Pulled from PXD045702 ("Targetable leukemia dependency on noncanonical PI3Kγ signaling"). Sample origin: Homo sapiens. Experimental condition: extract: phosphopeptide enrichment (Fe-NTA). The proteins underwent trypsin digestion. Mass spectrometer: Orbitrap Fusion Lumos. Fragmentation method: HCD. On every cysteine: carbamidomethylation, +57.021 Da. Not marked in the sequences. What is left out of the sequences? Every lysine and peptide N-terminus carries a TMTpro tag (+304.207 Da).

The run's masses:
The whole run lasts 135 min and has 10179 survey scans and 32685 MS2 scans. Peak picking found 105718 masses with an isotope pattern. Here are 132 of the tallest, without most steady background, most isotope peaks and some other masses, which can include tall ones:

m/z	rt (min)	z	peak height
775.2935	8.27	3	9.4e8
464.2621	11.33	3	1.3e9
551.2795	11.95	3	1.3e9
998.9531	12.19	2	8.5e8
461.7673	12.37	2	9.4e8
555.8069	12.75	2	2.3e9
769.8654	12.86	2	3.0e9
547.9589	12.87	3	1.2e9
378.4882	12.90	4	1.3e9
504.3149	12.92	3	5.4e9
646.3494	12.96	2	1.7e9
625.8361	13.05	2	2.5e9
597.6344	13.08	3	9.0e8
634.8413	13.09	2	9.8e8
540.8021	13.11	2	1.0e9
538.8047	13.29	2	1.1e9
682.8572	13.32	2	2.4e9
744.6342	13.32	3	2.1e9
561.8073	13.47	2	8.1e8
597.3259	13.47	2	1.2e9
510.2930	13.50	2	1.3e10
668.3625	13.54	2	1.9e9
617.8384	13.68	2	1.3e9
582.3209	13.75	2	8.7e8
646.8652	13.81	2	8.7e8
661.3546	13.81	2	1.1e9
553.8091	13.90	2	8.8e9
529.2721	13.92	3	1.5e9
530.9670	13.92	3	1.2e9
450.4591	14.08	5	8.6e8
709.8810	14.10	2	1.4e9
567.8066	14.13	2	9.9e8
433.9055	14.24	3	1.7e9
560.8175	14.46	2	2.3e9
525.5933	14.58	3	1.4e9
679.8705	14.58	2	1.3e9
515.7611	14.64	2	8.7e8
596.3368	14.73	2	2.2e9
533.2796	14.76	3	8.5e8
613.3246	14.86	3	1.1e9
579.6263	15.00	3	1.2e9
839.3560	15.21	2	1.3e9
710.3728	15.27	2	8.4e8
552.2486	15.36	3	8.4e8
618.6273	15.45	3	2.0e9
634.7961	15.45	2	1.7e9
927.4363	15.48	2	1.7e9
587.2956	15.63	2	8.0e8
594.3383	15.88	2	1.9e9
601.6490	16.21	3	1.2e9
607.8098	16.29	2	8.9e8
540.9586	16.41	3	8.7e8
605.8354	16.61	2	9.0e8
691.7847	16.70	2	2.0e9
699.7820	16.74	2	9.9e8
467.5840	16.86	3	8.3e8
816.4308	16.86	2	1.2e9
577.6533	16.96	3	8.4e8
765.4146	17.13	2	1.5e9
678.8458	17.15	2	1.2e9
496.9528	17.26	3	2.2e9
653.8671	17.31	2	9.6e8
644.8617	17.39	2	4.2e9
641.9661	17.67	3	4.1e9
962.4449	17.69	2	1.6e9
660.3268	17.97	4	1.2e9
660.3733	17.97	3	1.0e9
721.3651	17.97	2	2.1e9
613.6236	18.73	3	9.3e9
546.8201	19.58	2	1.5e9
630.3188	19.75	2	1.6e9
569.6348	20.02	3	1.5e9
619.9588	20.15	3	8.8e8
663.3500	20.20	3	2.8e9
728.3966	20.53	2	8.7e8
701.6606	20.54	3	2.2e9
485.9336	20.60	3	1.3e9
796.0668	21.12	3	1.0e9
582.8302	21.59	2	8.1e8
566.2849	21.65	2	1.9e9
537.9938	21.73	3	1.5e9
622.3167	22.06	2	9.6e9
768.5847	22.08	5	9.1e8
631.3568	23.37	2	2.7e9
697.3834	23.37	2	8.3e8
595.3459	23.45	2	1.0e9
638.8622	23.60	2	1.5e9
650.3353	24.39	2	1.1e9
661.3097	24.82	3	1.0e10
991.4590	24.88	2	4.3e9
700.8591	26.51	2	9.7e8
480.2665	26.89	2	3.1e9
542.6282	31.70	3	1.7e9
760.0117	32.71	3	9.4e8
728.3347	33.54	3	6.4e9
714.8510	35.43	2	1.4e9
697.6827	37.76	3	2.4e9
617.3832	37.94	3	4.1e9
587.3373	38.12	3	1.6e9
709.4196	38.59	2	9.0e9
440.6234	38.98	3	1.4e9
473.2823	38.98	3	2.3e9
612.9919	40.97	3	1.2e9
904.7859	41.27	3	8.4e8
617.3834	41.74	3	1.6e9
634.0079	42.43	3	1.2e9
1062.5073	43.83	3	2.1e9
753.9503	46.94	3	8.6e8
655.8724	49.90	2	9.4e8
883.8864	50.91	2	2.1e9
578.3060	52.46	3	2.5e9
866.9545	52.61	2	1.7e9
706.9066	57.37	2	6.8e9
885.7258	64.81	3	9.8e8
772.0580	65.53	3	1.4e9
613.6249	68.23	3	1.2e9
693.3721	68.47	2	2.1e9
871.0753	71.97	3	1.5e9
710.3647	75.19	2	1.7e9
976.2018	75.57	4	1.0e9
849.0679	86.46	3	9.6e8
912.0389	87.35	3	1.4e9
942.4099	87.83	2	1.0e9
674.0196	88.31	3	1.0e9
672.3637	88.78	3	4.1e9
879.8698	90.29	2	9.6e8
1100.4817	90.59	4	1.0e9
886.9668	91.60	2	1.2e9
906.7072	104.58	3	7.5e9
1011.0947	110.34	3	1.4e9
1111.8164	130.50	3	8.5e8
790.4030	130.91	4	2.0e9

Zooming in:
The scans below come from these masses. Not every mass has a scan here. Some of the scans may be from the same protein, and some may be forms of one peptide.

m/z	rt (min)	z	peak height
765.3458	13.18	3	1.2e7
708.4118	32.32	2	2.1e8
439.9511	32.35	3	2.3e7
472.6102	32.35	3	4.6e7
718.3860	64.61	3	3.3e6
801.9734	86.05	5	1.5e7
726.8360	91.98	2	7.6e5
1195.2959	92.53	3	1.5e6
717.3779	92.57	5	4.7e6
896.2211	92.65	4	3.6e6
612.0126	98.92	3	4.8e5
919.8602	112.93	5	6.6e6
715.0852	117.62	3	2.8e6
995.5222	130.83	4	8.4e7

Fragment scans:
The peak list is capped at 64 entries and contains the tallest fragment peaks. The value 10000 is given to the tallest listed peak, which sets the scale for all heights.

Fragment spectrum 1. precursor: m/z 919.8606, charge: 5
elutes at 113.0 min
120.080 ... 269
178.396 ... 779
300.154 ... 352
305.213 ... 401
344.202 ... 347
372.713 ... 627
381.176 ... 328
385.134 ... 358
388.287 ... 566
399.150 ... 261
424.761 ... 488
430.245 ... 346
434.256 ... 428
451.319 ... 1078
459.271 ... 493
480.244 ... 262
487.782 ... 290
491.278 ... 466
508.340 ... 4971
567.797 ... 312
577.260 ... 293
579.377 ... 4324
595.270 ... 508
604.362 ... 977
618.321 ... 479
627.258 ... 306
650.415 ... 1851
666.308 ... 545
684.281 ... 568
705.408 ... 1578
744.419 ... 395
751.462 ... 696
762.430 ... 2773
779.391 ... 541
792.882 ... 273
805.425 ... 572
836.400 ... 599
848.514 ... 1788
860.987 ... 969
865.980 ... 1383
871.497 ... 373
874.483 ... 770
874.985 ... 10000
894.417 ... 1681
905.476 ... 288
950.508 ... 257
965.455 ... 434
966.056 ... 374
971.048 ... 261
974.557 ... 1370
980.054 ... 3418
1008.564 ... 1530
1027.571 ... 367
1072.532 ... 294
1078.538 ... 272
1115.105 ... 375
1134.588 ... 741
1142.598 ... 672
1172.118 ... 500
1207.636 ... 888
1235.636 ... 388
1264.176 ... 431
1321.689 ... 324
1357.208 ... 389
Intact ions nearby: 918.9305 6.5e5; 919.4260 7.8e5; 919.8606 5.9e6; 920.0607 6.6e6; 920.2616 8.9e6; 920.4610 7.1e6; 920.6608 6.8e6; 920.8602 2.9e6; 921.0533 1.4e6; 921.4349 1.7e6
Sequence: EGITGPPADSSKPIGPDDAIDALSSDFTCGS[+79.9663]PTAAGK, probability 99%
Fragment assignments:
120.080 ... 269 [Imm-F]
178.396 ... 779 [?]
300.154 ... 352 [internal-DAI]
305.213 ... 401 [tag ion]
344.202 ... 347 [?]
372.713 ... 627 [?]
381.176 ... 328 [internal-PPAD]
385.134 ... 358 [internal-GPDD]
388.287 ... 566 [?]
399.150 ... 261 [internal-PDDA]
424.761 ... 488 [y6++]
430.245 ... 346 [?]
434.256 ... 428 [b1]
451.319 ... 1078 [y1]
459.271 ... 493 [y7-H3PO4++]
480.244 ... 262 [internal-PIGPD]
487.782 ... 290 [y8-H3PO4++]
491.278 ... 466 [b2]
508.340 ... 4971 [y2]
567.797 ... 312 [y9-H3PO4++]
577.260 ... 293 [?]
579.377 ... 4324 [y3]
595.270 ... 508 [internal-PIGPDD]
604.362 ... 977 [b3]
618.321 ... 479 [y10-H3PO4++]
627.258 ... 306 [internal-PDDAID]
650.415 ... 1851 [y4]
666.308 ... 545 [?]
684.281 ... 568 [?]
705.408 ... 1578 [b4]
744.419 ... 395 [b5-H2O]
751.462 ... 696 [y5]
762.430 ... 2773 [b5]
779.391 ... 541 [?]
792.882 ... 273 [y13-H3PO4++]
805.425 ... 572 [?]
836.400 ... 599 [y14-H3PO4++]
848.514 ... 1788 [y6]
860.987 ... 969 [?]
865.980 ... 1383 [b12-H2O++]
871.497 ... 373 [?]
874.483 ... 770 [?]
874.985 ... 10000 [b12++]
894.417 ... 1681 [?]
905.476 ... 288 [?]
950.508 ... 257 [?]
965.455 ... 434 [?]
966.056 ... 374 [?]
971.048 ... 261 [b14-H2O++]
974.557 ... 1370 [y8-H3PO4]
980.054 ... 3418 [b14++]
1008.564 ... 1530 [b15++]
1027.571 ... 367 [b8]
1072.532 ... 294 [y8]
1078.538 ... 272 [?]
1115.105 ... 375 [?]
1134.588 ... 741 [y9-H3PO4]
1142.598 ... 672 [b9]
1172.118 ... 500 [b18++]
1207.636 ... 888 [b19++]
1235.636 ... 388 [y10-H3PO4]
1264.176 ... 431 [b20++]
1321.689 ... 324 [b21++]
1357.208 ... 389 [b22++]

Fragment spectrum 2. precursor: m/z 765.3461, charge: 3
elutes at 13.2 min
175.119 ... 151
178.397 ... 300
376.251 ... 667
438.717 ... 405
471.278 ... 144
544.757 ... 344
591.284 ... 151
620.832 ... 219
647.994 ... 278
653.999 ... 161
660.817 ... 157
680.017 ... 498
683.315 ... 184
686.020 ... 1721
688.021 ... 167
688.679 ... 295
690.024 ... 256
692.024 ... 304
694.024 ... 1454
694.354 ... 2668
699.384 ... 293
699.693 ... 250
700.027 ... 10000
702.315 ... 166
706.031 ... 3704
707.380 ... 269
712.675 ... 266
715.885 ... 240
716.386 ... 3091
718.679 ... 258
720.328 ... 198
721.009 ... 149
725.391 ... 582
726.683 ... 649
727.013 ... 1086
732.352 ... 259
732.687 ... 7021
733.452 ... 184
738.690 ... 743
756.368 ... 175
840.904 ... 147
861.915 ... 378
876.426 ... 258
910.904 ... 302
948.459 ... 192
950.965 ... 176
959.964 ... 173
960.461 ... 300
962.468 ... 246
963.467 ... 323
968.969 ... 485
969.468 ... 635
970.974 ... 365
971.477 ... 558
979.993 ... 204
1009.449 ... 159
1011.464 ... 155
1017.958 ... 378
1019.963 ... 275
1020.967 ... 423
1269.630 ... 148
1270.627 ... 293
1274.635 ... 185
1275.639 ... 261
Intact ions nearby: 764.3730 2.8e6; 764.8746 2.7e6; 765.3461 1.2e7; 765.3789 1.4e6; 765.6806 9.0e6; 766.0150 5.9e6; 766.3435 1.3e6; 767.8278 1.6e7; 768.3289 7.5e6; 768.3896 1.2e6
Sequence: APVS[+79.9663]GSRS[+79.9663]PDREASGSGGR, probability 50% or APVSGS[+79.9663]RS[+79.9663]PDREASGSGGR, probability 35%
Fragment assignments under the best match:
175.119 ... 151 [y1]
178.397 ... 300 [?]
376.251 ... 667 [b1]
438.717 ... 405 [y9++]
471.278 ... 144 [b7-H3PO4++]
544.757 ... 344 [y11++]
591.284 ... 151 [y7]
620.832 ... 219 [?]
647.994 ... 278 [?]
653.999 ... 161 [?]
660.817 ... 157 [b10-H3PO4++]
680.017 ... 498 [?]
683.315 ... 184 [?]
686.020 ... 1721 [?]
688.021 ... 167 [?]
688.679 ... 295 [?]
690.024 ... 256 [?]
692.024 ... 304 [?]
694.024 ... 1454 [?]
694.354 ... 2668 [?]
699.384 ... 293 [?]
699.693 ... 250 [?]
700.027 ... 10000 [?]
702.315 ... 166 [y8-H2O]
706.031 ... 3704 [?]
707.380 ... 269 [?]
712.675 ... 266 [?]
715.885 ... 240 [?]
716.386 ... 3091 [?]
718.679 ... 258 [?]
720.328 ... 198 [y8]
721.009 ... 149 [?]
725.391 ... 582 [?]
726.683 ... 649 [?]
727.013 ... 1086 [?]
732.352 ... 259 [?]
732.687 ... 7021 [precursor-H3PO4+++]
733.452 ... 184 [?]
738.690 ... 743 [?]
756.368 ... 175 [?]
840.904 ... 147 [?]
861.915 ... 378 [?]
876.426 ... 258 [y9]
910.904 ... 302 [y18-H3PO4++]
948.459 ... 192 [?]
950.965 ... 176 [?]
959.964 ... 173 [?]
960.461 ... 300 [?]
962.468 ... 246 [?]
963.467 ... 323 [?]
968.969 ... 485 [?]
969.468 ... 635 [?]
970.974 ... 365 [?]
971.477 ... 558 [?]
979.993 ... 204 [?]
1009.449 ... 159 [?]
1011.464 ... 155 [b18-H3PO4++]
1017.958 ... 378 [?]
1019.963 ... 275 [?]
1020.967 ... 423 [?]
1269.630 ... 148 [?]
1270.627 ... 293 [?]
1274.635 ... 185 [?]
1275.639 ... 261 [?]

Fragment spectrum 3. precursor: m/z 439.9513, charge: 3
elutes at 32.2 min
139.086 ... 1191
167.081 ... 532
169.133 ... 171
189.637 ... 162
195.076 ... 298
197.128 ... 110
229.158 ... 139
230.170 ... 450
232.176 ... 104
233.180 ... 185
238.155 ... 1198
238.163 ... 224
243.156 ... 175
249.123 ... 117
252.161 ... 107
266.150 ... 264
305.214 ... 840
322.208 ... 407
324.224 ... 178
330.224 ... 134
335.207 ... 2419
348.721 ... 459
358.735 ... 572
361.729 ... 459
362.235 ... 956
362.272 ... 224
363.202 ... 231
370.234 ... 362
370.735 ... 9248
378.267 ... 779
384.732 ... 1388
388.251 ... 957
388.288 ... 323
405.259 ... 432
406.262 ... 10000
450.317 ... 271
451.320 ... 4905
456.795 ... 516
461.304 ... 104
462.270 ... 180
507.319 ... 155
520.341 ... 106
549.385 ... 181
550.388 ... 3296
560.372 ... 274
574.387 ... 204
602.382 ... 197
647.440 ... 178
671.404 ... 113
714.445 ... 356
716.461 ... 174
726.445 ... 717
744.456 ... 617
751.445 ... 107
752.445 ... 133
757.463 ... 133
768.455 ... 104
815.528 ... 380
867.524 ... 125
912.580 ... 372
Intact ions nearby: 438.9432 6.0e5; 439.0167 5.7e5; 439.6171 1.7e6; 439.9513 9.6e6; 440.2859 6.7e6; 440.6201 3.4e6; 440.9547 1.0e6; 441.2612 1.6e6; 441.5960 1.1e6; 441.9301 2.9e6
Sequence: TPVS[-18.0106]PVK, probability 90%
Fragment assignments:
139.086 ... 1191 [internal-S[-18.0106]P-CO]
167.081 ... 532 [internal-S[-18.0106]P]
169.133 ... 171 [internal-PV-CO]
189.637 ... 162 [?]
195.076 ... 298 [?]
197.128 ... 110 [internal-PV]
229.158 ... 139 [?]
230.170 ... 450 [?]
232.176 ... 104 [?]
233.180 ... 185 [?]
238.155 ... 1198 [?]
238.163 ... 224 [?]
243.156 ... 175 [?]
249.123 ... 117 [?]
252.161 ... 107 [?]
266.150 ... 264 [internal-PVS[-18.0106]]
305.214 ... 840 [tag ion]
322.208 ... 407 [?]
324.224 ... 178 [y3++]
330.224 ... 134 [?]
335.207 ... 2419 [?]
348.721 ... 459 [?]
358.735 ... 572 [y4++]
361.729 ... 459 [?]
362.235 ... 956 [?]
362.272 ... 224 [?]
363.202 ... 231 [internal-PVS[-18.0106]P]
370.234 ... 362 [?]
370.735 ... 9248 [?]
378.267 ... 779 [a1]
384.732 ... 1388 [?]
388.251 ... 957 [?]
388.288 ... 323 [?]
405.259 ... 432 [?]
406.262 ... 10000 [b1]
450.317 ... 271 [?]
451.320 ... 4905 [y1]
456.795 ... 516 [y6++]
461.304 ... 104 [?]
462.270 ... 180 [internal-PVS[-18.0106]PV]
507.319 ... 155 [?]
520.341 ... 106 [?]
549.385 ... 181 [?]
550.388 ... 3296 [y2]
560.372 ... 274 [?]
574.387 ... 204 [a3]
602.382 ... 197 [b3]
647.440 ... 178 [y3]
671.404 ... 113 [b4]
714.445 ... 356 [?]
716.461 ... 174 [y4]
726.445 ... 717 [?]
744.456 ... 617 [?]
751.445 ... 107 [?]
752.445 ... 133 [?]
757.463 ... 133 [?]
768.455 ... 104 [b5]
815.528 ... 380 [y5]
867.524 ... 125 [b6]
912.580 ... 372 [y6]

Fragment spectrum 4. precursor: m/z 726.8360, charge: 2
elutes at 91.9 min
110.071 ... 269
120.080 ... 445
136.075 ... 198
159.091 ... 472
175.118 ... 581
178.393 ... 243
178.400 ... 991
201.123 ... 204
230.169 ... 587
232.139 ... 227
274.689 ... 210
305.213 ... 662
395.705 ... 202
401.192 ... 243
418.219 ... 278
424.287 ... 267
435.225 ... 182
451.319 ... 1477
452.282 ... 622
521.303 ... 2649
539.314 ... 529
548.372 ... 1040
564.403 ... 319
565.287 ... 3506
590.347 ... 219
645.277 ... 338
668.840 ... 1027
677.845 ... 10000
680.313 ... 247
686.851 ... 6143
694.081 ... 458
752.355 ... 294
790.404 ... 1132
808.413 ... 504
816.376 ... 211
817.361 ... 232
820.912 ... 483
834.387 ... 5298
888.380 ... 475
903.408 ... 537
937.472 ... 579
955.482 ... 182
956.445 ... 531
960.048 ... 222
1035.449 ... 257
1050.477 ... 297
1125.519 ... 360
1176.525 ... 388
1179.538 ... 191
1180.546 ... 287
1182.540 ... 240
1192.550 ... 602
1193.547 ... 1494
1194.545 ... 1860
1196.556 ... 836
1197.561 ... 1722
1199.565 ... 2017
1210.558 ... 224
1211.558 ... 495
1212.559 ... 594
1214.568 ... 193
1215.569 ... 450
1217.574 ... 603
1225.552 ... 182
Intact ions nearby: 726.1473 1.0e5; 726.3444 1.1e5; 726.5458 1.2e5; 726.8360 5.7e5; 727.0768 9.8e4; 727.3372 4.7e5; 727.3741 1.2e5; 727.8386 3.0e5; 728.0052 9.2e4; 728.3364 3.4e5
Sequence: FS[+79.9663]PGDFWGR, probability 99%
Fragment assignments:
110.071 ... 269 [?]
120.080 ... 445 [Imm-F]
136.075 ... 198 [?]
159.091 ... 472 [Imm-W]
175.118 ... 581 [y1]
178.393 ... 243 [?]
178.400 ... 991 [?]
201.123 ... 204 [?]
230.169 ... 587 [?]
232.139 ... 227 [y2]
274.689 ... 210 [?]
305.213 ... 662 [tag ion]
395.705 ... 202 [?]
401.192 ... 243 [y3-NH3]
418.219 ... 278 [y3]
424.287 ... 267 [a1]
435.225 ... 182 [?]
451.319 ... 1477 [?]
452.282 ... 622 [b1]
521.303 ... 2649 [b2-H3PO4]
539.314 ... 529 [?]
548.372 ... 1040 [?]
564.403 ... 319 [?]
565.287 ... 3506 [y4]
590.347 ... 219 [?]
645.277 ... 338 [?]
668.840 ... 1027 [?]
677.845 ... 10000 [precursor-H3PO4++]
680.313 ... 247 [y5]
686.851 ... 6143 [?]
694.081 ... 458 [?]
752.355 ... 294 [?]
790.404 ... 1132 [b5-H3PO4]
808.413 ... 504 [?]
816.376 ... 211 [y7-H2O]
817.361 ... 232 [y7-NH3]
820.912 ... 483 [?]
834.387 ... 5298 [y7]
888.380 ... 475 [b5]
903.408 ... 537 [y8-H3PO4]
937.472 ... 579 [b6-H3PO4]
955.482 ... 182 [?]
956.445 ... 531 [?]
960.048 ... 222 [?]
1035.449 ... 257 [b6]
1050.477 ... 297 [?]
1125.519 ... 360 [?]
1176.525 ... 388 [?]
1179.538 ... 191 [?]
1180.546 ... 287 [?]
1182.540 ... 240 [?]
1192.550 ... 602 [?]
1193.547 ... 1494 [?]
1194.545 ... 1860 [?]
1196.556 ... 836 [?]
1197.561 ... 1722 [?]
1199.565 ... 2017 [?]
1210.558 ... 224 [?]
1211.558 ... 495 [?]
1212.559 ... 594 [?]
1214.568 ... 193 [?]
1215.569 ... 450 [?]
1217.574 ... 603 [?]
1225.552 ... 182 [?]

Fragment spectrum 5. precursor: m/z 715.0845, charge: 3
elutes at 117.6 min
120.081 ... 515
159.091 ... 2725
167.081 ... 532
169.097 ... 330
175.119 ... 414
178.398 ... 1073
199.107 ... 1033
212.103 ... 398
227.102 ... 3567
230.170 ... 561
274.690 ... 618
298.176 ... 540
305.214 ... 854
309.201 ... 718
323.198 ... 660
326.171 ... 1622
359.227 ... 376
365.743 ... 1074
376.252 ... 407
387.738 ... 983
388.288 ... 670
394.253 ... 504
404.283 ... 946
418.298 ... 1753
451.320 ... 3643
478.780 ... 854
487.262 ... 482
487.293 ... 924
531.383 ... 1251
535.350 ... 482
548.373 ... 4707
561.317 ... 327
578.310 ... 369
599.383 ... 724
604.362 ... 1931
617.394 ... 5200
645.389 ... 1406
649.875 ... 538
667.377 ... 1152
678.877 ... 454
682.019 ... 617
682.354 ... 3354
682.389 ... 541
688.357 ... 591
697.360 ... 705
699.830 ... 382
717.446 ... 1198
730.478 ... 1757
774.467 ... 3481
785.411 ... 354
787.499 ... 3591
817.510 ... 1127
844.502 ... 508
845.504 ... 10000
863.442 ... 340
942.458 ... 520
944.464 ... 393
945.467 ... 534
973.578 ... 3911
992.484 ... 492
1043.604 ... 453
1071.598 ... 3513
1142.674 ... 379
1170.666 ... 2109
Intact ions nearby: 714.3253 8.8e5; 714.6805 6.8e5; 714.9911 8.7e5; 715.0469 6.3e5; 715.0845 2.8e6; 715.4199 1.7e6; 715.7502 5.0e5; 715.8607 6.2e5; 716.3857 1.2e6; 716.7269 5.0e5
Sequence: IGELGAPEVWGLS[-18.0106]PK, probability 90%
Fragment assignments:
120.081 ... 515 [?]
159.091 ... 2725 [Imm-W]
167.081 ... 532 [internal-S[-18.0106]P]
169.097 ... 330 [internal-AP]
175.119 ... 414 [?]
178.398 ... 1073 [?]
199.107 ... 1033 [internal-PE-CO]
212.103 ... 398 [?]
227.102 ... 3567 [internal-PE]
230.170 ... 561 [?]
274.690 ... 618 [y2++]
298.176 ... 540 [?]
305.214 ... 854 [tag ion]
309.201 ... 718 [y3++]
323.198 ... 660 [?]
326.171 ... 1622 [internal-PEV]
359.227 ... 376 [?]
365.743 ... 1074 [y4++]
376.252 ... 407 [?]
387.738 ... 983 [?]
388.288 ... 670 [?]
394.253 ... 504 [y5++]
404.283 ... 946 [?]
418.298 ... 1753 [b1]
451.320 ... 3643 [y1]
478.780 ... 854 [y6-NH3++]
487.262 ... 482 [?]
487.293 ... 924 [y6++]
531.383 ... 1251 [?]
535.350 ... 482 [?]
548.373 ... 4707 [y2]
561.317 ... 327 [?]
578.310 ... 369 [?]
599.383 ... 724 [y3-H2O]
604.362 ... 1931 [b3]
617.394 ... 5200 [y3]
645.389 ... 1406 [?]
649.875 ... 538 [y9++]
667.377 ... 1152 [?]
678.877 ... 454 [?]
682.019 ... 617 [?]
682.354 ... 3354 [internal-PEVWGL]
682.389 ... 541 [?]
688.357 ... 591 [?]
697.360 ... 705 [?]
699.830 ... 382 [?]
717.446 ... 1198 [b4]
730.478 ... 1757 [y4]
774.467 ... 3481 [b5]
785.411 ... 354 [?]
787.499 ... 3591 [y5]
817.510 ... 1127 [a6]
844.502 ... 508 [?]
845.504 ... 10000 [b6]
863.442 ... 340 [?]
942.458 ... 520 [?]
944.464 ... 393 [?]
945.467 ... 534 [?]
973.578 ... 3911 [y6]
992.484 ... 492 [?]
1043.604 ... 453 [a8]
1071.598 ... 3513 [b8]
1142.674 ... 379 [a9]
1170.666 ... 2109 [b9]

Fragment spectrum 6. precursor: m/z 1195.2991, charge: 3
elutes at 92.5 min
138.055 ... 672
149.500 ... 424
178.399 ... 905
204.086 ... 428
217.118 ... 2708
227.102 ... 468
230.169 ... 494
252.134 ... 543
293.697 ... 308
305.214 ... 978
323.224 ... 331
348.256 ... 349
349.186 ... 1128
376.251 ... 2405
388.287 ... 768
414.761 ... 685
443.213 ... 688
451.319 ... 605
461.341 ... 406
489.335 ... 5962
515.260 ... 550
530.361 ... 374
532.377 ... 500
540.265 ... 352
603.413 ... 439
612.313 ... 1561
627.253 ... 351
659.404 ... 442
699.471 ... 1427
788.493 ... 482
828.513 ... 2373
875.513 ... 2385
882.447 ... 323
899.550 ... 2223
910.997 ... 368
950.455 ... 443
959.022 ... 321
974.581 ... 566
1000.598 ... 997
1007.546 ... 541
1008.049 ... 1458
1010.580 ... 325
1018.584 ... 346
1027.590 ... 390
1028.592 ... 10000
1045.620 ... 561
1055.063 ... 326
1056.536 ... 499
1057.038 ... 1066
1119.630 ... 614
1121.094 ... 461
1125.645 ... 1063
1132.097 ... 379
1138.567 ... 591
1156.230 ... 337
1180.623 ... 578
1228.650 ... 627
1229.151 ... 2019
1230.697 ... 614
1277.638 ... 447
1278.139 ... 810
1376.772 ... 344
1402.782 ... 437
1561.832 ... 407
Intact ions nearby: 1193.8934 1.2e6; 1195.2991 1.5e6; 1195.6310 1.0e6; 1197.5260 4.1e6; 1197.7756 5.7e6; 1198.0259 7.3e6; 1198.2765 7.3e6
Sequence: ALPLEAEPPPGPPS[+79.9663]PSVTTEGQAVKPEPT at M+2, probability 75% or ALPLEAEPPPGPPSPS[+79.9663]VTTEGQAVKPEPT at M+2, probability 20%
Fragment assignments under the best match:
138.055 ... 672 [?]
149.500 ... 424 [?]
178.399 ... 905 [?]
204.086 ... 428 [?]
217.118 ... 2708 [y2]
227.102 ... 468 [internal-EP]
230.169 ... 494 [?]
252.134 ... 543 [internal-PPG]
293.697 ... 308 [?]
305.214 ... 978 [tag ion]
323.224 ... 331 [?]
348.256 ... 349 [a1]
349.186 ... 1128 [internal-PPPG]
376.251 ... 2405 [b1]
388.287 ... 768 [?]
414.761 ... 685 [?]
443.213 ... 688 [y4]
451.319 ... 605 [?]
461.341 ... 406 [a2]
489.335 ... 5962 [b2]
515.260 ... 550 [?]
530.361 ... 374 [internal-KP]
532.377 ... 500 [internal-VK]
540.265 ... 352 [internal-PLEAE]
603.413 ... 439 [internal-AVK]
612.313 ... 1561 [?]
627.253 ... 351 [?]
659.404 ... 442 [internal-KPE]
699.471 ... 1427 [b4]
788.493 ... 482 [?]
828.513 ... 2373 [b5]
875.513 ... 2385 [y5]
882.447 ... 323 [?]
899.550 ... 2223 [b6]
910.997 ... 368 [?]
950.455 ... 443 [?]
959.022 ... 321 [?]
974.581 ... 566 [y6]
1000.598 ... 997 [a7]
1007.546 ... 541 [?]
1008.049 ... 1458 [?]
1010.580 ... 325 [b7-H2O]
1018.584 ... 346 [?]
1027.590 ... 390 [?]
1028.592 ... 10000 [b7]
1045.620 ... 561 [y7]
1055.063 ... 326 [?]
1056.536 ... 499 [?]
1057.038 ... 1066 [?]
1119.630 ... 614 [?]
1121.094 ... 461 [?]
1125.645 ... 1063 [b8]
1132.097 ... 379 [?]
1138.567 ... 591 [?]
1156.230 ... 337 [?]
1180.623 ... 578 [?]
1228.650 ... 627 [y22-H3PO4++]
1229.151 ... 2019 [y22-H3PO4++ iso1]
1230.697 ... 614 [y9]
1277.638 ... 447 [y22++]
1278.139 ... 810 [y22++ iso1]
1376.772 ... 344 [b11]
1402.782 ... 437 [?]
1561.832 ... 407 [y12]

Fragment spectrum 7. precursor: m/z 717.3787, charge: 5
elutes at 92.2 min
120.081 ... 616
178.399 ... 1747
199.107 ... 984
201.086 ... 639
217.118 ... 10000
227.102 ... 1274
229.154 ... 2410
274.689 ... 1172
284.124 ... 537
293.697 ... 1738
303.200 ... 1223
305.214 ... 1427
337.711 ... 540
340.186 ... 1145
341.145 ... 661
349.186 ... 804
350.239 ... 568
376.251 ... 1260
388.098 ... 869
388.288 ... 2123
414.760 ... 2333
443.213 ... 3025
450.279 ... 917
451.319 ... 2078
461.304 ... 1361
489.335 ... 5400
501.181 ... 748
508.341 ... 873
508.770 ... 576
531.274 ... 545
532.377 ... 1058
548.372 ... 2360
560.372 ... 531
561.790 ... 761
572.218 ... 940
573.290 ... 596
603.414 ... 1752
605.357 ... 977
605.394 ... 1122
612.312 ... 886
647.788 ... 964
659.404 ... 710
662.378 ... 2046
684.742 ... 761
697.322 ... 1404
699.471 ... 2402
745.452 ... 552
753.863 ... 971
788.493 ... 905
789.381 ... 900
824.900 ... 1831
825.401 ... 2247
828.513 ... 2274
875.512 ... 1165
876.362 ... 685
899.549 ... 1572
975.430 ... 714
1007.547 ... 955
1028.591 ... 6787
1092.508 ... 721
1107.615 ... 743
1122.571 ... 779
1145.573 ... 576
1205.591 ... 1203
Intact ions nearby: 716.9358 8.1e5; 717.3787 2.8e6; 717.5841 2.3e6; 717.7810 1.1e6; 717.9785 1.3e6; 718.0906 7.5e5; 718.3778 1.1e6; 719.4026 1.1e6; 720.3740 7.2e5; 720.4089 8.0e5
Sequence: ALPLEAEPPPGPPS[+79.9663]PSVTTEGQAVKPEPT at M+1, probability 60% or ALPLEAEPPPGPPSPS[+79.9663]VTTEGQAVKPEPT at M+1, probability 15% or ALPLEAEPPPGPPSPSVT[+79.9663]TEGQAVKPEPT at M+1, probability 5% or ALPLEAEPPPGPPSPSVTT[+79.9663]EGQAVKPEPT at M+1, probability 5%
Fragment assignments under the best match:
120.081 ... 616 [?]
178.399 ... 1747 [?]
199.107 ... 984 [y2-H2O]
201.086 ... 639 [?]
217.118 ... 10000 [y2]
227.102 ... 1274 [?]
229.154 ... 2410 [?]
274.689 ... 1172 [?]
284.124 ... 537 [?]
293.697 ... 1738 [?]
303.200 ... 1223 [?]
305.214 ... 1427 [tag ion]
337.711 ... 540 [?]
340.186 ... 1145 [internal-PLE]
341.145 ... 661 [?]
349.186 ... 804 [internal-PPPG]
350.239 ... 568 [?]
376.251 ... 1260 [b1]
388.098 ... 869 [?]
388.288 ... 2123 [?]
414.760 ... 2333 [?]
443.213 ... 3025 [y4]
450.279 ... 917 [?]
451.319 ... 2078 [?]
461.304 ... 1361 [?]
489.335 ... 5400 [b2]
501.181 ... 748 [?]
508.341 ... 873 [?]
508.770 ... 576 [?]
531.274 ... 545 [?]
532.377 ... 1058 [?]
548.372 ... 2360 [?]
560.372 ... 531 [?]
561.790 ... 761 [?]
572.218 ... 940 [?]
573.290 ... 596 [?]
603.414 ... 1752 [internal-AVK]
605.357 ... 977 [?]
605.394 ... 1122 [?]
612.312 ... 886 [?]
647.788 ... 964 [?]
659.404 ... 710 [internal-KPE]
662.378 ... 2046 [?]
684.742 ... 761 [?]
697.322 ... 1404 [?]
699.471 ... 2402 [b4]
745.452 ... 552 [?]
753.863 ... 971 [?]
788.493 ... 905 [?]
789.381 ... 900 [?]
824.900 ... 1831 [?]
825.401 ... 2247 [?]
828.513 ... 2274 [b5]
875.512 ... 1165 [y5]
876.362 ... 685 [?]
899.549 ... 1572 [b6]
975.430 ... 714 [?]
1007.547 ... 955 [?]
1028.591 ... 6787 [b7]
1092.508 ... 721 [?]
1107.615 ... 743 [?]
1122.571 ... 779 [?]
1145.573 ... 576 [?]
1205.591 ... 1203 [?]

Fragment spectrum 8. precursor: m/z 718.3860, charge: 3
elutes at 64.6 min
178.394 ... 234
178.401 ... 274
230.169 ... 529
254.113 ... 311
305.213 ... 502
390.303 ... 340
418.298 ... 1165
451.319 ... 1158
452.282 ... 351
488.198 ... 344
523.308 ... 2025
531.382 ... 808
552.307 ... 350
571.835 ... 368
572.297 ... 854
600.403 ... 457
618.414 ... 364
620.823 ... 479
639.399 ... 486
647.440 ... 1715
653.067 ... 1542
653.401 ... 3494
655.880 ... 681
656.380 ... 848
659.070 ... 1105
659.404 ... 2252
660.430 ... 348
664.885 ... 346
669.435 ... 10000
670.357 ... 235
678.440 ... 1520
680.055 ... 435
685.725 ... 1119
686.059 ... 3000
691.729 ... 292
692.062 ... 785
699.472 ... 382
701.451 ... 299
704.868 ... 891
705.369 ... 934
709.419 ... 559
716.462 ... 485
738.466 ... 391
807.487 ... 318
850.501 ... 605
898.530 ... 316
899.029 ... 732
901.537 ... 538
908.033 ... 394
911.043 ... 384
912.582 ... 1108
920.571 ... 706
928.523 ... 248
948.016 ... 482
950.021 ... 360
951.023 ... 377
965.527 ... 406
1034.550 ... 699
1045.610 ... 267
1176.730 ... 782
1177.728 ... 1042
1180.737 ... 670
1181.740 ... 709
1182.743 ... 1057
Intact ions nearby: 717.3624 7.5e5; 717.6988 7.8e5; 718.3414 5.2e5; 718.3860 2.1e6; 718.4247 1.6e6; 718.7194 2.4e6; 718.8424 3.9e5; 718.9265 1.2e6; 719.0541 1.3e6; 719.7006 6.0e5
Sequence: FIGSPRT[+79.9663]PVS[+79.9663]PVK, probability 90% or FIGS[+79.9663]PRTPVS[+79.9663]PVK, probability 5%
Fragment assignments under the best match:
178.394 ... 234 [?]
178.401 ... 274 [?]
230.169 ... 529 [?]
254.113 ... 311 [?]
305.213 ... 502 [tag ion]
390.303 ... 340 [?]
418.298 ... 1165 [?]
451.319 ... 1158 [y1]
452.282 ... 351 [b1]
488.198 ... 344 [?]
523.308 ... 2025 [b7-H3PO4++]
531.382 ... 808 [?]
552.307 ... 350 [?]
571.835 ... 368 [b8-H3PO4++]
572.297 ... 854 [b7++]
600.403 ... 457 [?]
618.414 ... 364 [?]
620.823 ... 479 [b8++]
639.399 ... 486 [?]
647.440 ... 1715 [y3]
653.067 ... 1542 [?]
653.401 ... 3494 [?]
655.880 ... 681 [?]
656.380 ... 848 [?]
659.070 ... 1105 [?]
659.404 ... 2252 [?]
660.430 ... 348 [?]
664.885 ... 346 [?]
669.435 ... 10000 [?]
670.357 ... 235 [b9++]
678.440 ... 1520 [?]
680.055 ... 435 [?]
685.725 ... 1119 [precursor-H3PO4+++]
686.059 ... 3000 [?]
691.729 ... 292 [?]
692.062 ... 785 [?]
699.472 ... 382 [?]
701.451 ... 299 [?]
704.868 ... 891 [b10-H3PO4++]
705.369 ... 934 [b10-H3PO4++ iso1]
709.419 ... 559 [b4]
716.462 ... 485 [y4-H3PO4]
738.466 ... 391 [?]
807.487 ... 318 [?]
850.501 ... 605 [?]
898.530 ... 316 [?]
899.029 ... 732 [?]
901.537 ... 538 [?]
908.033 ... 394 [?]
911.043 ... 384 [?]
912.582 ... 1108 [y6-H3PO4]
920.571 ... 706 [?]
928.523 ... 248 [?]
948.016 ... 482 [?]
950.021 ... 360 [?]
951.023 ... 377 [?]
965.527 ... 406 [?]
1034.550 ... 699 [?]
1045.610 ... 267 [b7-H3PO4]
1176.730 ... 782 [?]
1177.728 ... 1042 [?]
1180.737 ... 670 [?]
1181.740 ... 709 [?]
1182.743 ... 1057 [?]

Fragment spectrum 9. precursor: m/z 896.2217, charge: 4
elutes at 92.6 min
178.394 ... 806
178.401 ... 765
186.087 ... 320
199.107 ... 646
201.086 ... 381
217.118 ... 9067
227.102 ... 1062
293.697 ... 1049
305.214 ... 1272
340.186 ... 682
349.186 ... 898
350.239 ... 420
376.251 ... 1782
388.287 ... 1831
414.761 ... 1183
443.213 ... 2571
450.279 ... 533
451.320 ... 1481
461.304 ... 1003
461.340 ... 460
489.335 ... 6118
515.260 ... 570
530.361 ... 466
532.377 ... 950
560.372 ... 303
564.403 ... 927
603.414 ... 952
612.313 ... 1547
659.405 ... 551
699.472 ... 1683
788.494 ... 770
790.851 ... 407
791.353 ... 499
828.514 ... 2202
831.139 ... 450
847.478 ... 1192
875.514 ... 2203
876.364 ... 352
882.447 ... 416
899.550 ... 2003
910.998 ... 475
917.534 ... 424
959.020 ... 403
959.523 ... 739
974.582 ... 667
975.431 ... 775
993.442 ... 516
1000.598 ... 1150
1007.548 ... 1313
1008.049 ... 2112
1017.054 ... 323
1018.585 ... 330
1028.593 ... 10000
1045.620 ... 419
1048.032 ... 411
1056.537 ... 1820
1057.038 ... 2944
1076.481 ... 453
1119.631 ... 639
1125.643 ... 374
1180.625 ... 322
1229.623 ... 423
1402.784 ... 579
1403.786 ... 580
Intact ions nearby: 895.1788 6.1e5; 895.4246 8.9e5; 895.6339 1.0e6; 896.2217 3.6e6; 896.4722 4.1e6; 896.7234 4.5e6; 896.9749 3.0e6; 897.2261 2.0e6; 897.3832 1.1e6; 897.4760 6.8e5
Sequence: ALPLEAEPPPGPPS[+79.9663]PSVTTEGQAVKPEPT, probability 55% or ALPLEAEPPPGPPSPS[+79.9663]VTTEGQAVKPEPT, probability 15% or ALPLEAEPPPGPPSPSVT[+79.9663]TEGQAVKPEPT, probability 10% or ALPLEAEPPPGPPSPSVTT[+79.9663]EGQAVKPEPT, probability 10%
Fragment assignments under the best match:
178.394 ... 806 [?]
178.401 ... 765 [?]
186.087 ... 320 [internal-GQ]
199.107 ... 646 [y2-H2O]
201.086 ... 381 [internal-EA]
217.118 ... 9067 [y2]
227.102 ... 1062 [internal-EP]
293.697 ... 1049 [?]
305.214 ... 1272 [tag ion]
340.186 ... 682 [internal-PLE]
349.186 ... 898 [internal-PPPG]
350.239 ... 420 [?]
376.251 ... 1782 [b1]
388.287 ... 1831 [?]
414.761 ... 1183 [?]
443.213 ... 2571 [y4]
450.279 ... 533 [?]
451.320 ... 1481 [?]
461.304 ... 1003 [?]
461.340 ... 460 [a2]
489.335 ... 6118 [b2]
515.260 ... 570 [?]
530.361 ... 466 [internal-KP]
532.377 ... 950 [internal-VK]
560.372 ... 303 [?]
564.403 ... 927 [?]
603.414 ... 952 [internal-AVK]
612.313 ... 1547 [?]
659.405 ... 551 [internal-KPE]
699.472 ... 1683 [b4]
788.494 ... 770 [?]
790.851 ... 407 [?]
791.353 ... 499 [?]
828.514 ... 2202 [b5]
831.139 ... 450 [?]
847.478 ... 1192 [?]
875.514 ... 2203 [y5]
876.364 ... 352 [?]
882.447 ... 416 [?]
899.550 ... 2003 [b6]
910.998 ... 475 [?]
917.534 ... 424 [?]
959.020 ... 403 [?]
959.523 ... 739 [?]
974.582 ... 667 [y6]
975.431 ... 775 [?]
993.442 ... 516 [?]
1000.598 ... 1150 [a7]
1007.548 ... 1313 [?]
1008.049 ... 2112 [?]
1017.054 ... 323 [?]
1018.585 ... 330 [?]
1028.593 ... 10000 [b7]
1045.620 ... 419 [y7]
1048.032 ... 411 [?]
1056.537 ... 1820 [?]
1057.038 ... 2944 [?]
1076.481 ... 453 [?]
1119.631 ... 639 [?]
1125.643 ... 374 [b8]
1180.625 ... 322 [?]
1229.623 ... 423 [?]
1402.784 ... 579 [?]
1403.786 ... 580 [?]

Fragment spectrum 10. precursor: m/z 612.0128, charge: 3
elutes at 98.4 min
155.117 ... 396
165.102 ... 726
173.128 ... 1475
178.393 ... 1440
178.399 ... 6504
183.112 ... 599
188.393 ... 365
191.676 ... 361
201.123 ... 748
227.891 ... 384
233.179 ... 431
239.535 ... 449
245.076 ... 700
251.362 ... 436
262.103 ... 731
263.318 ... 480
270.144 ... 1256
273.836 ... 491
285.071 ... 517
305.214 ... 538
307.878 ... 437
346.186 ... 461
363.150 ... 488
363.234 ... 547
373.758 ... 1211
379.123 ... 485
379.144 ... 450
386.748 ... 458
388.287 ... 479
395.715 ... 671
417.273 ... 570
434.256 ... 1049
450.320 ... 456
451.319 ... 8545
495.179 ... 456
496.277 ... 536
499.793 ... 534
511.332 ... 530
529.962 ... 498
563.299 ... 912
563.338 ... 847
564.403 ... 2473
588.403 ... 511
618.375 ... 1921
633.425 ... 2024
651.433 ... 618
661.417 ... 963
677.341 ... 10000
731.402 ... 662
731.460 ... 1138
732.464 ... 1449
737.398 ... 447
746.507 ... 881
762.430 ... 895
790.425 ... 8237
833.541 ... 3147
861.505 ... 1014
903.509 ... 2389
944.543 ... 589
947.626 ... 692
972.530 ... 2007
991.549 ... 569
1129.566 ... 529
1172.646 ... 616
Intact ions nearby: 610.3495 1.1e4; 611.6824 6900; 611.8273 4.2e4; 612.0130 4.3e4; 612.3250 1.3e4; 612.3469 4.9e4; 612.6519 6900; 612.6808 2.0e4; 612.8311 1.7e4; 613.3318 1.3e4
Sequence: EENILSLS[+79.9663]LK, probability 98%
Fragment assignments:
155.117 ... 396 [?]
165.102 ... 726 [?]
173.128 ... 1475 [internal-LS-CO]
178.393 ... 1440 [?]
178.399 ... 6504 [?]
183.112 ... 599 [internal-LS-H2O]
188.393 ... 365 [?]
191.676 ... 361 [?]
201.123 ... 748 [internal-LS]
227.891 ... 384 [?]
233.179 ... 431 [?]
239.535 ... 449 [?]
245.076 ... 700 [?]
251.362 ... 436 [?]
262.103 ... 731 [?]
263.318 ... 480 [?]
270.144 ... 1256 [?]
273.836 ... 491 [?]
285.071 ... 517 [?]
305.214 ... 538 [tag ion]
307.878 ... 437 [?]
346.186 ... 461 [?]
363.150 ... 488 [?]
363.234 ... 547 [?]
373.758 ... 1211 [y4-H3PO4++]
379.123 ... 485 [?]
379.144 ... 450 [?]
386.748 ... 458 [?]
388.287 ... 479 [?]
395.715 ... 671 [?]
417.273 ... 570 [y5-H3PO4++]
434.256 ... 1049 [b1]
450.320 ... 456 [?]
451.319 ... 8545 [y1]
495.179 ... 456 [?]
496.277 ... 536 [?]
499.793 ... 534 [?]
511.332 ... 530 [?]
529.962 ... 498 [?]
563.299 ... 912 [b2]
563.338 ... 847 [?]
564.403 ... 2473 [y2]
588.403 ... 511 [?]
618.375 ... 1921 [?]
633.425 ... 2024 [y3-H3PO4]
651.433 ... 618 [?]
661.417 ... 963 [?]
677.341 ... 10000 [b3]
731.402 ... 662 [y3]
731.460 ... 1138 [?]
732.464 ... 1449 [?]
737.398 ... 447 [?]
746.507 ... 881 [y4-H3PO4]
762.430 ... 895 [a4]
790.425 ... 8237 [b4]
833.541 ... 3147 [y5-H3PO4]
861.505 ... 1014 [?]
903.509 ... 2389 [b5]
944.543 ... 589 [?]
947.626 ... 692 [?]
972.530 ... 2007 [b6-H2O]
991.549 ... 569 [?]
1129.566 ... 529 [?]
1172.646 ... 616 [b8-H3PO4]

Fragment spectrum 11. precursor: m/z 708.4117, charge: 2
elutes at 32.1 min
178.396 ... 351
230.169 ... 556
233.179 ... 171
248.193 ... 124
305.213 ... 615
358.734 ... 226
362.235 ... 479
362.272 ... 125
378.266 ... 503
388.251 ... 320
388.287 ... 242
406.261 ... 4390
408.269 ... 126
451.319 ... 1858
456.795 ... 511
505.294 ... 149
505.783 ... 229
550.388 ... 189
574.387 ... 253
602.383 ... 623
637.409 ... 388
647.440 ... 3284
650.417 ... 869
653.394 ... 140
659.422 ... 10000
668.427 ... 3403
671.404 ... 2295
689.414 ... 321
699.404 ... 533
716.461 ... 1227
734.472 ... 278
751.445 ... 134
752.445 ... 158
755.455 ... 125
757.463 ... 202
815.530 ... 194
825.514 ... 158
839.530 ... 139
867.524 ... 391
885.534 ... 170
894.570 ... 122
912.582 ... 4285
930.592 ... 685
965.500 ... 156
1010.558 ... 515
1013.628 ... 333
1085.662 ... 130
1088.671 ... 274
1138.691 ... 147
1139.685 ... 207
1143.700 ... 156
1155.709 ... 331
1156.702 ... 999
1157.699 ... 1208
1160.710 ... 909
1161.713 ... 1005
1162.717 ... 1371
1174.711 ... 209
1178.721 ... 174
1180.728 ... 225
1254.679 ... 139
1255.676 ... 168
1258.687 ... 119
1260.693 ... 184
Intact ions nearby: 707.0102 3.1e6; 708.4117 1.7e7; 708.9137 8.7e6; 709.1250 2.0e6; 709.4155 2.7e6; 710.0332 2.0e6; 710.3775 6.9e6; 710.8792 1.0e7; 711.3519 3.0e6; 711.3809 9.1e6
Compared with scan 3, this peptide measures about 97.98 Da heavier. Shared peaks include scan 3's b1, b3, y1, y2 and y3. Shifted by that mass, divided by the ion's charge: that scan's b6 to 965.500, y6 to 1010.558, y6++ to 505.783.
Sequence: TPVS[+79.9663]PVK, probability 99%
Fragment assignments:
178.396 ... 351 [?]
230.169 ... 556 [?]
233.179 ... 171 [?]
248.193 ... 124 [?]
305.213 ... 615 [tag ion]
358.734 ... 226 [y4-H3PO4++]
362.235 ... 479 [?]
362.272 ... 125 [?]
378.266 ... 503 [a1]
388.251 ... 320 [?]
388.287 ... 242 [?]
406.261 ... 4390 [b1]
408.269 ... 126 [y5-H3PO4++]
451.319 ... 1858 [y1]
456.795 ... 511 [y6-H3PO4++]
505.294 ... 149 [?]
505.783 ... 229 [y6++]
550.388 ... 189 [y2]
574.387 ... 253 [a3]
602.383 ... 623 [b3]
637.409 ... 388 [?]
647.440 ... 3284 [y3]
650.417 ... 869 [?]
653.394 ... 140 [?]
659.422 ... 10000 [precursor-H3PO4++]
668.427 ... 3403 [?]
671.404 ... 2295 [b4-H3PO4]
689.414 ... 321 [?]
699.404 ... 533 [precursor-H2O++]
716.461 ... 1227 [y4-H3PO4]
734.472 ... 278 [?]
751.445 ... 134 [?]
752.445 ... 158 [?]
755.455 ... 125 [?]
757.463 ... 202 [?]
815.530 ... 194 [y5-H3PO4]
825.514 ... 158 [?]
839.530 ... 139 [?]
867.524 ... 391 [b6-H3PO4]
885.534 ... 170 [?]
894.570 ... 122 [?]
912.582 ... 4285 [y6-H3PO4]
930.592 ... 685 [?]
965.500 ... 156 [b6]
1010.558 ... 515 [y6]
1013.628 ... 333 [?]
1085.662 ... 130 [?]
1088.671 ... 274 [?]
1138.691 ... 147 [?]
1139.685 ... 207 [?]
1143.700 ... 156 [?]
1155.709 ... 331 [?]
1156.702 ... 999 [?]
1157.699 ... 1208 [?]
1160.710 ... 909 [?]
1161.713 ... 1005 [?]
1162.717 ... 1371 [?]
1174.711 ... 209 [?]
1178.721 ... 174 [?]
1180.728 ... 225 [?]
1254.679 ... 139 [?]
1255.676 ... 168 [?]
1258.687 ... 119 [?]
1260.693 ... 184 [?]

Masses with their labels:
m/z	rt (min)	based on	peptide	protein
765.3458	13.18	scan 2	APVS[+79.9663]GSRS[+79.9663]PDREASGSGGR (site uncertain)	NKAP
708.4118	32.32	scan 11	TPVS[+79.9663]PVK	RPS6KB1 (or a close relative)
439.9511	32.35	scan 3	TPVS[-18.0106]PVK	RPS6KB1 (or a close relative)
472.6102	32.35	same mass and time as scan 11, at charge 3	TPVS[+79.9663]PVK	RPS6KB1 (or a close relative)
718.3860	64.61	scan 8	FIGSPRT[+79.9663]PVS[+79.9663]PVK (site uncertain)	RPS6KB1
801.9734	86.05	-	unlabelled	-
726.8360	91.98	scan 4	FS[+79.9663]PGDFWGR	RPS6KB1
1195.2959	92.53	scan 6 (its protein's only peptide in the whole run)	ALPLEAEPPPGPPS[+79.9663]PSVTTEGQAVKPEPT at M+2 (site uncertain)	ZNF276 (rests on one peptide)
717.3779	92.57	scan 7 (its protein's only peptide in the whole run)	ALPLEAEPPPGPPS[+79.9663]PSVTTEGQAVKPEPT at M+1 (site uncertain)	ZNF276 (rests on one peptide)
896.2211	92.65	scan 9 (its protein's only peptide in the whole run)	ALPLEAEPPPGPPS[+79.9663]PSVTTEGQAVKPEPT (site uncertain)	ZNF276 (rests on one peptide)
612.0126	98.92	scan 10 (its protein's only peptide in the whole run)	EENILSLS[+79.9663]LK	N4BP2 (rests on one peptide)
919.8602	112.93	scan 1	EGITGPPADSSKPIGPDDAIDALSSDFTCGS[+79.9663]PTAAGK	CAST
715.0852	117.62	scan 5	IGELGAPEVWGLS[-18.0106]PK	NKAP
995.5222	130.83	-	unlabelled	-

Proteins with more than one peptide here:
- Scans 2 and 5: 2 peptides of NF-kappa-B-activating protein (NKAP, Q8N5F7). These scans cover residues 2-20 and 137-151 of its 415 residues.
- Scans 3, 4, 8 and 11: 3 peptides of Ribosomal protein S6 kinase beta-1 (RPS6KB1, P23443). These scans cover residues 438-459 of its 525 residues. 1 of the peptides could also come from a close relative.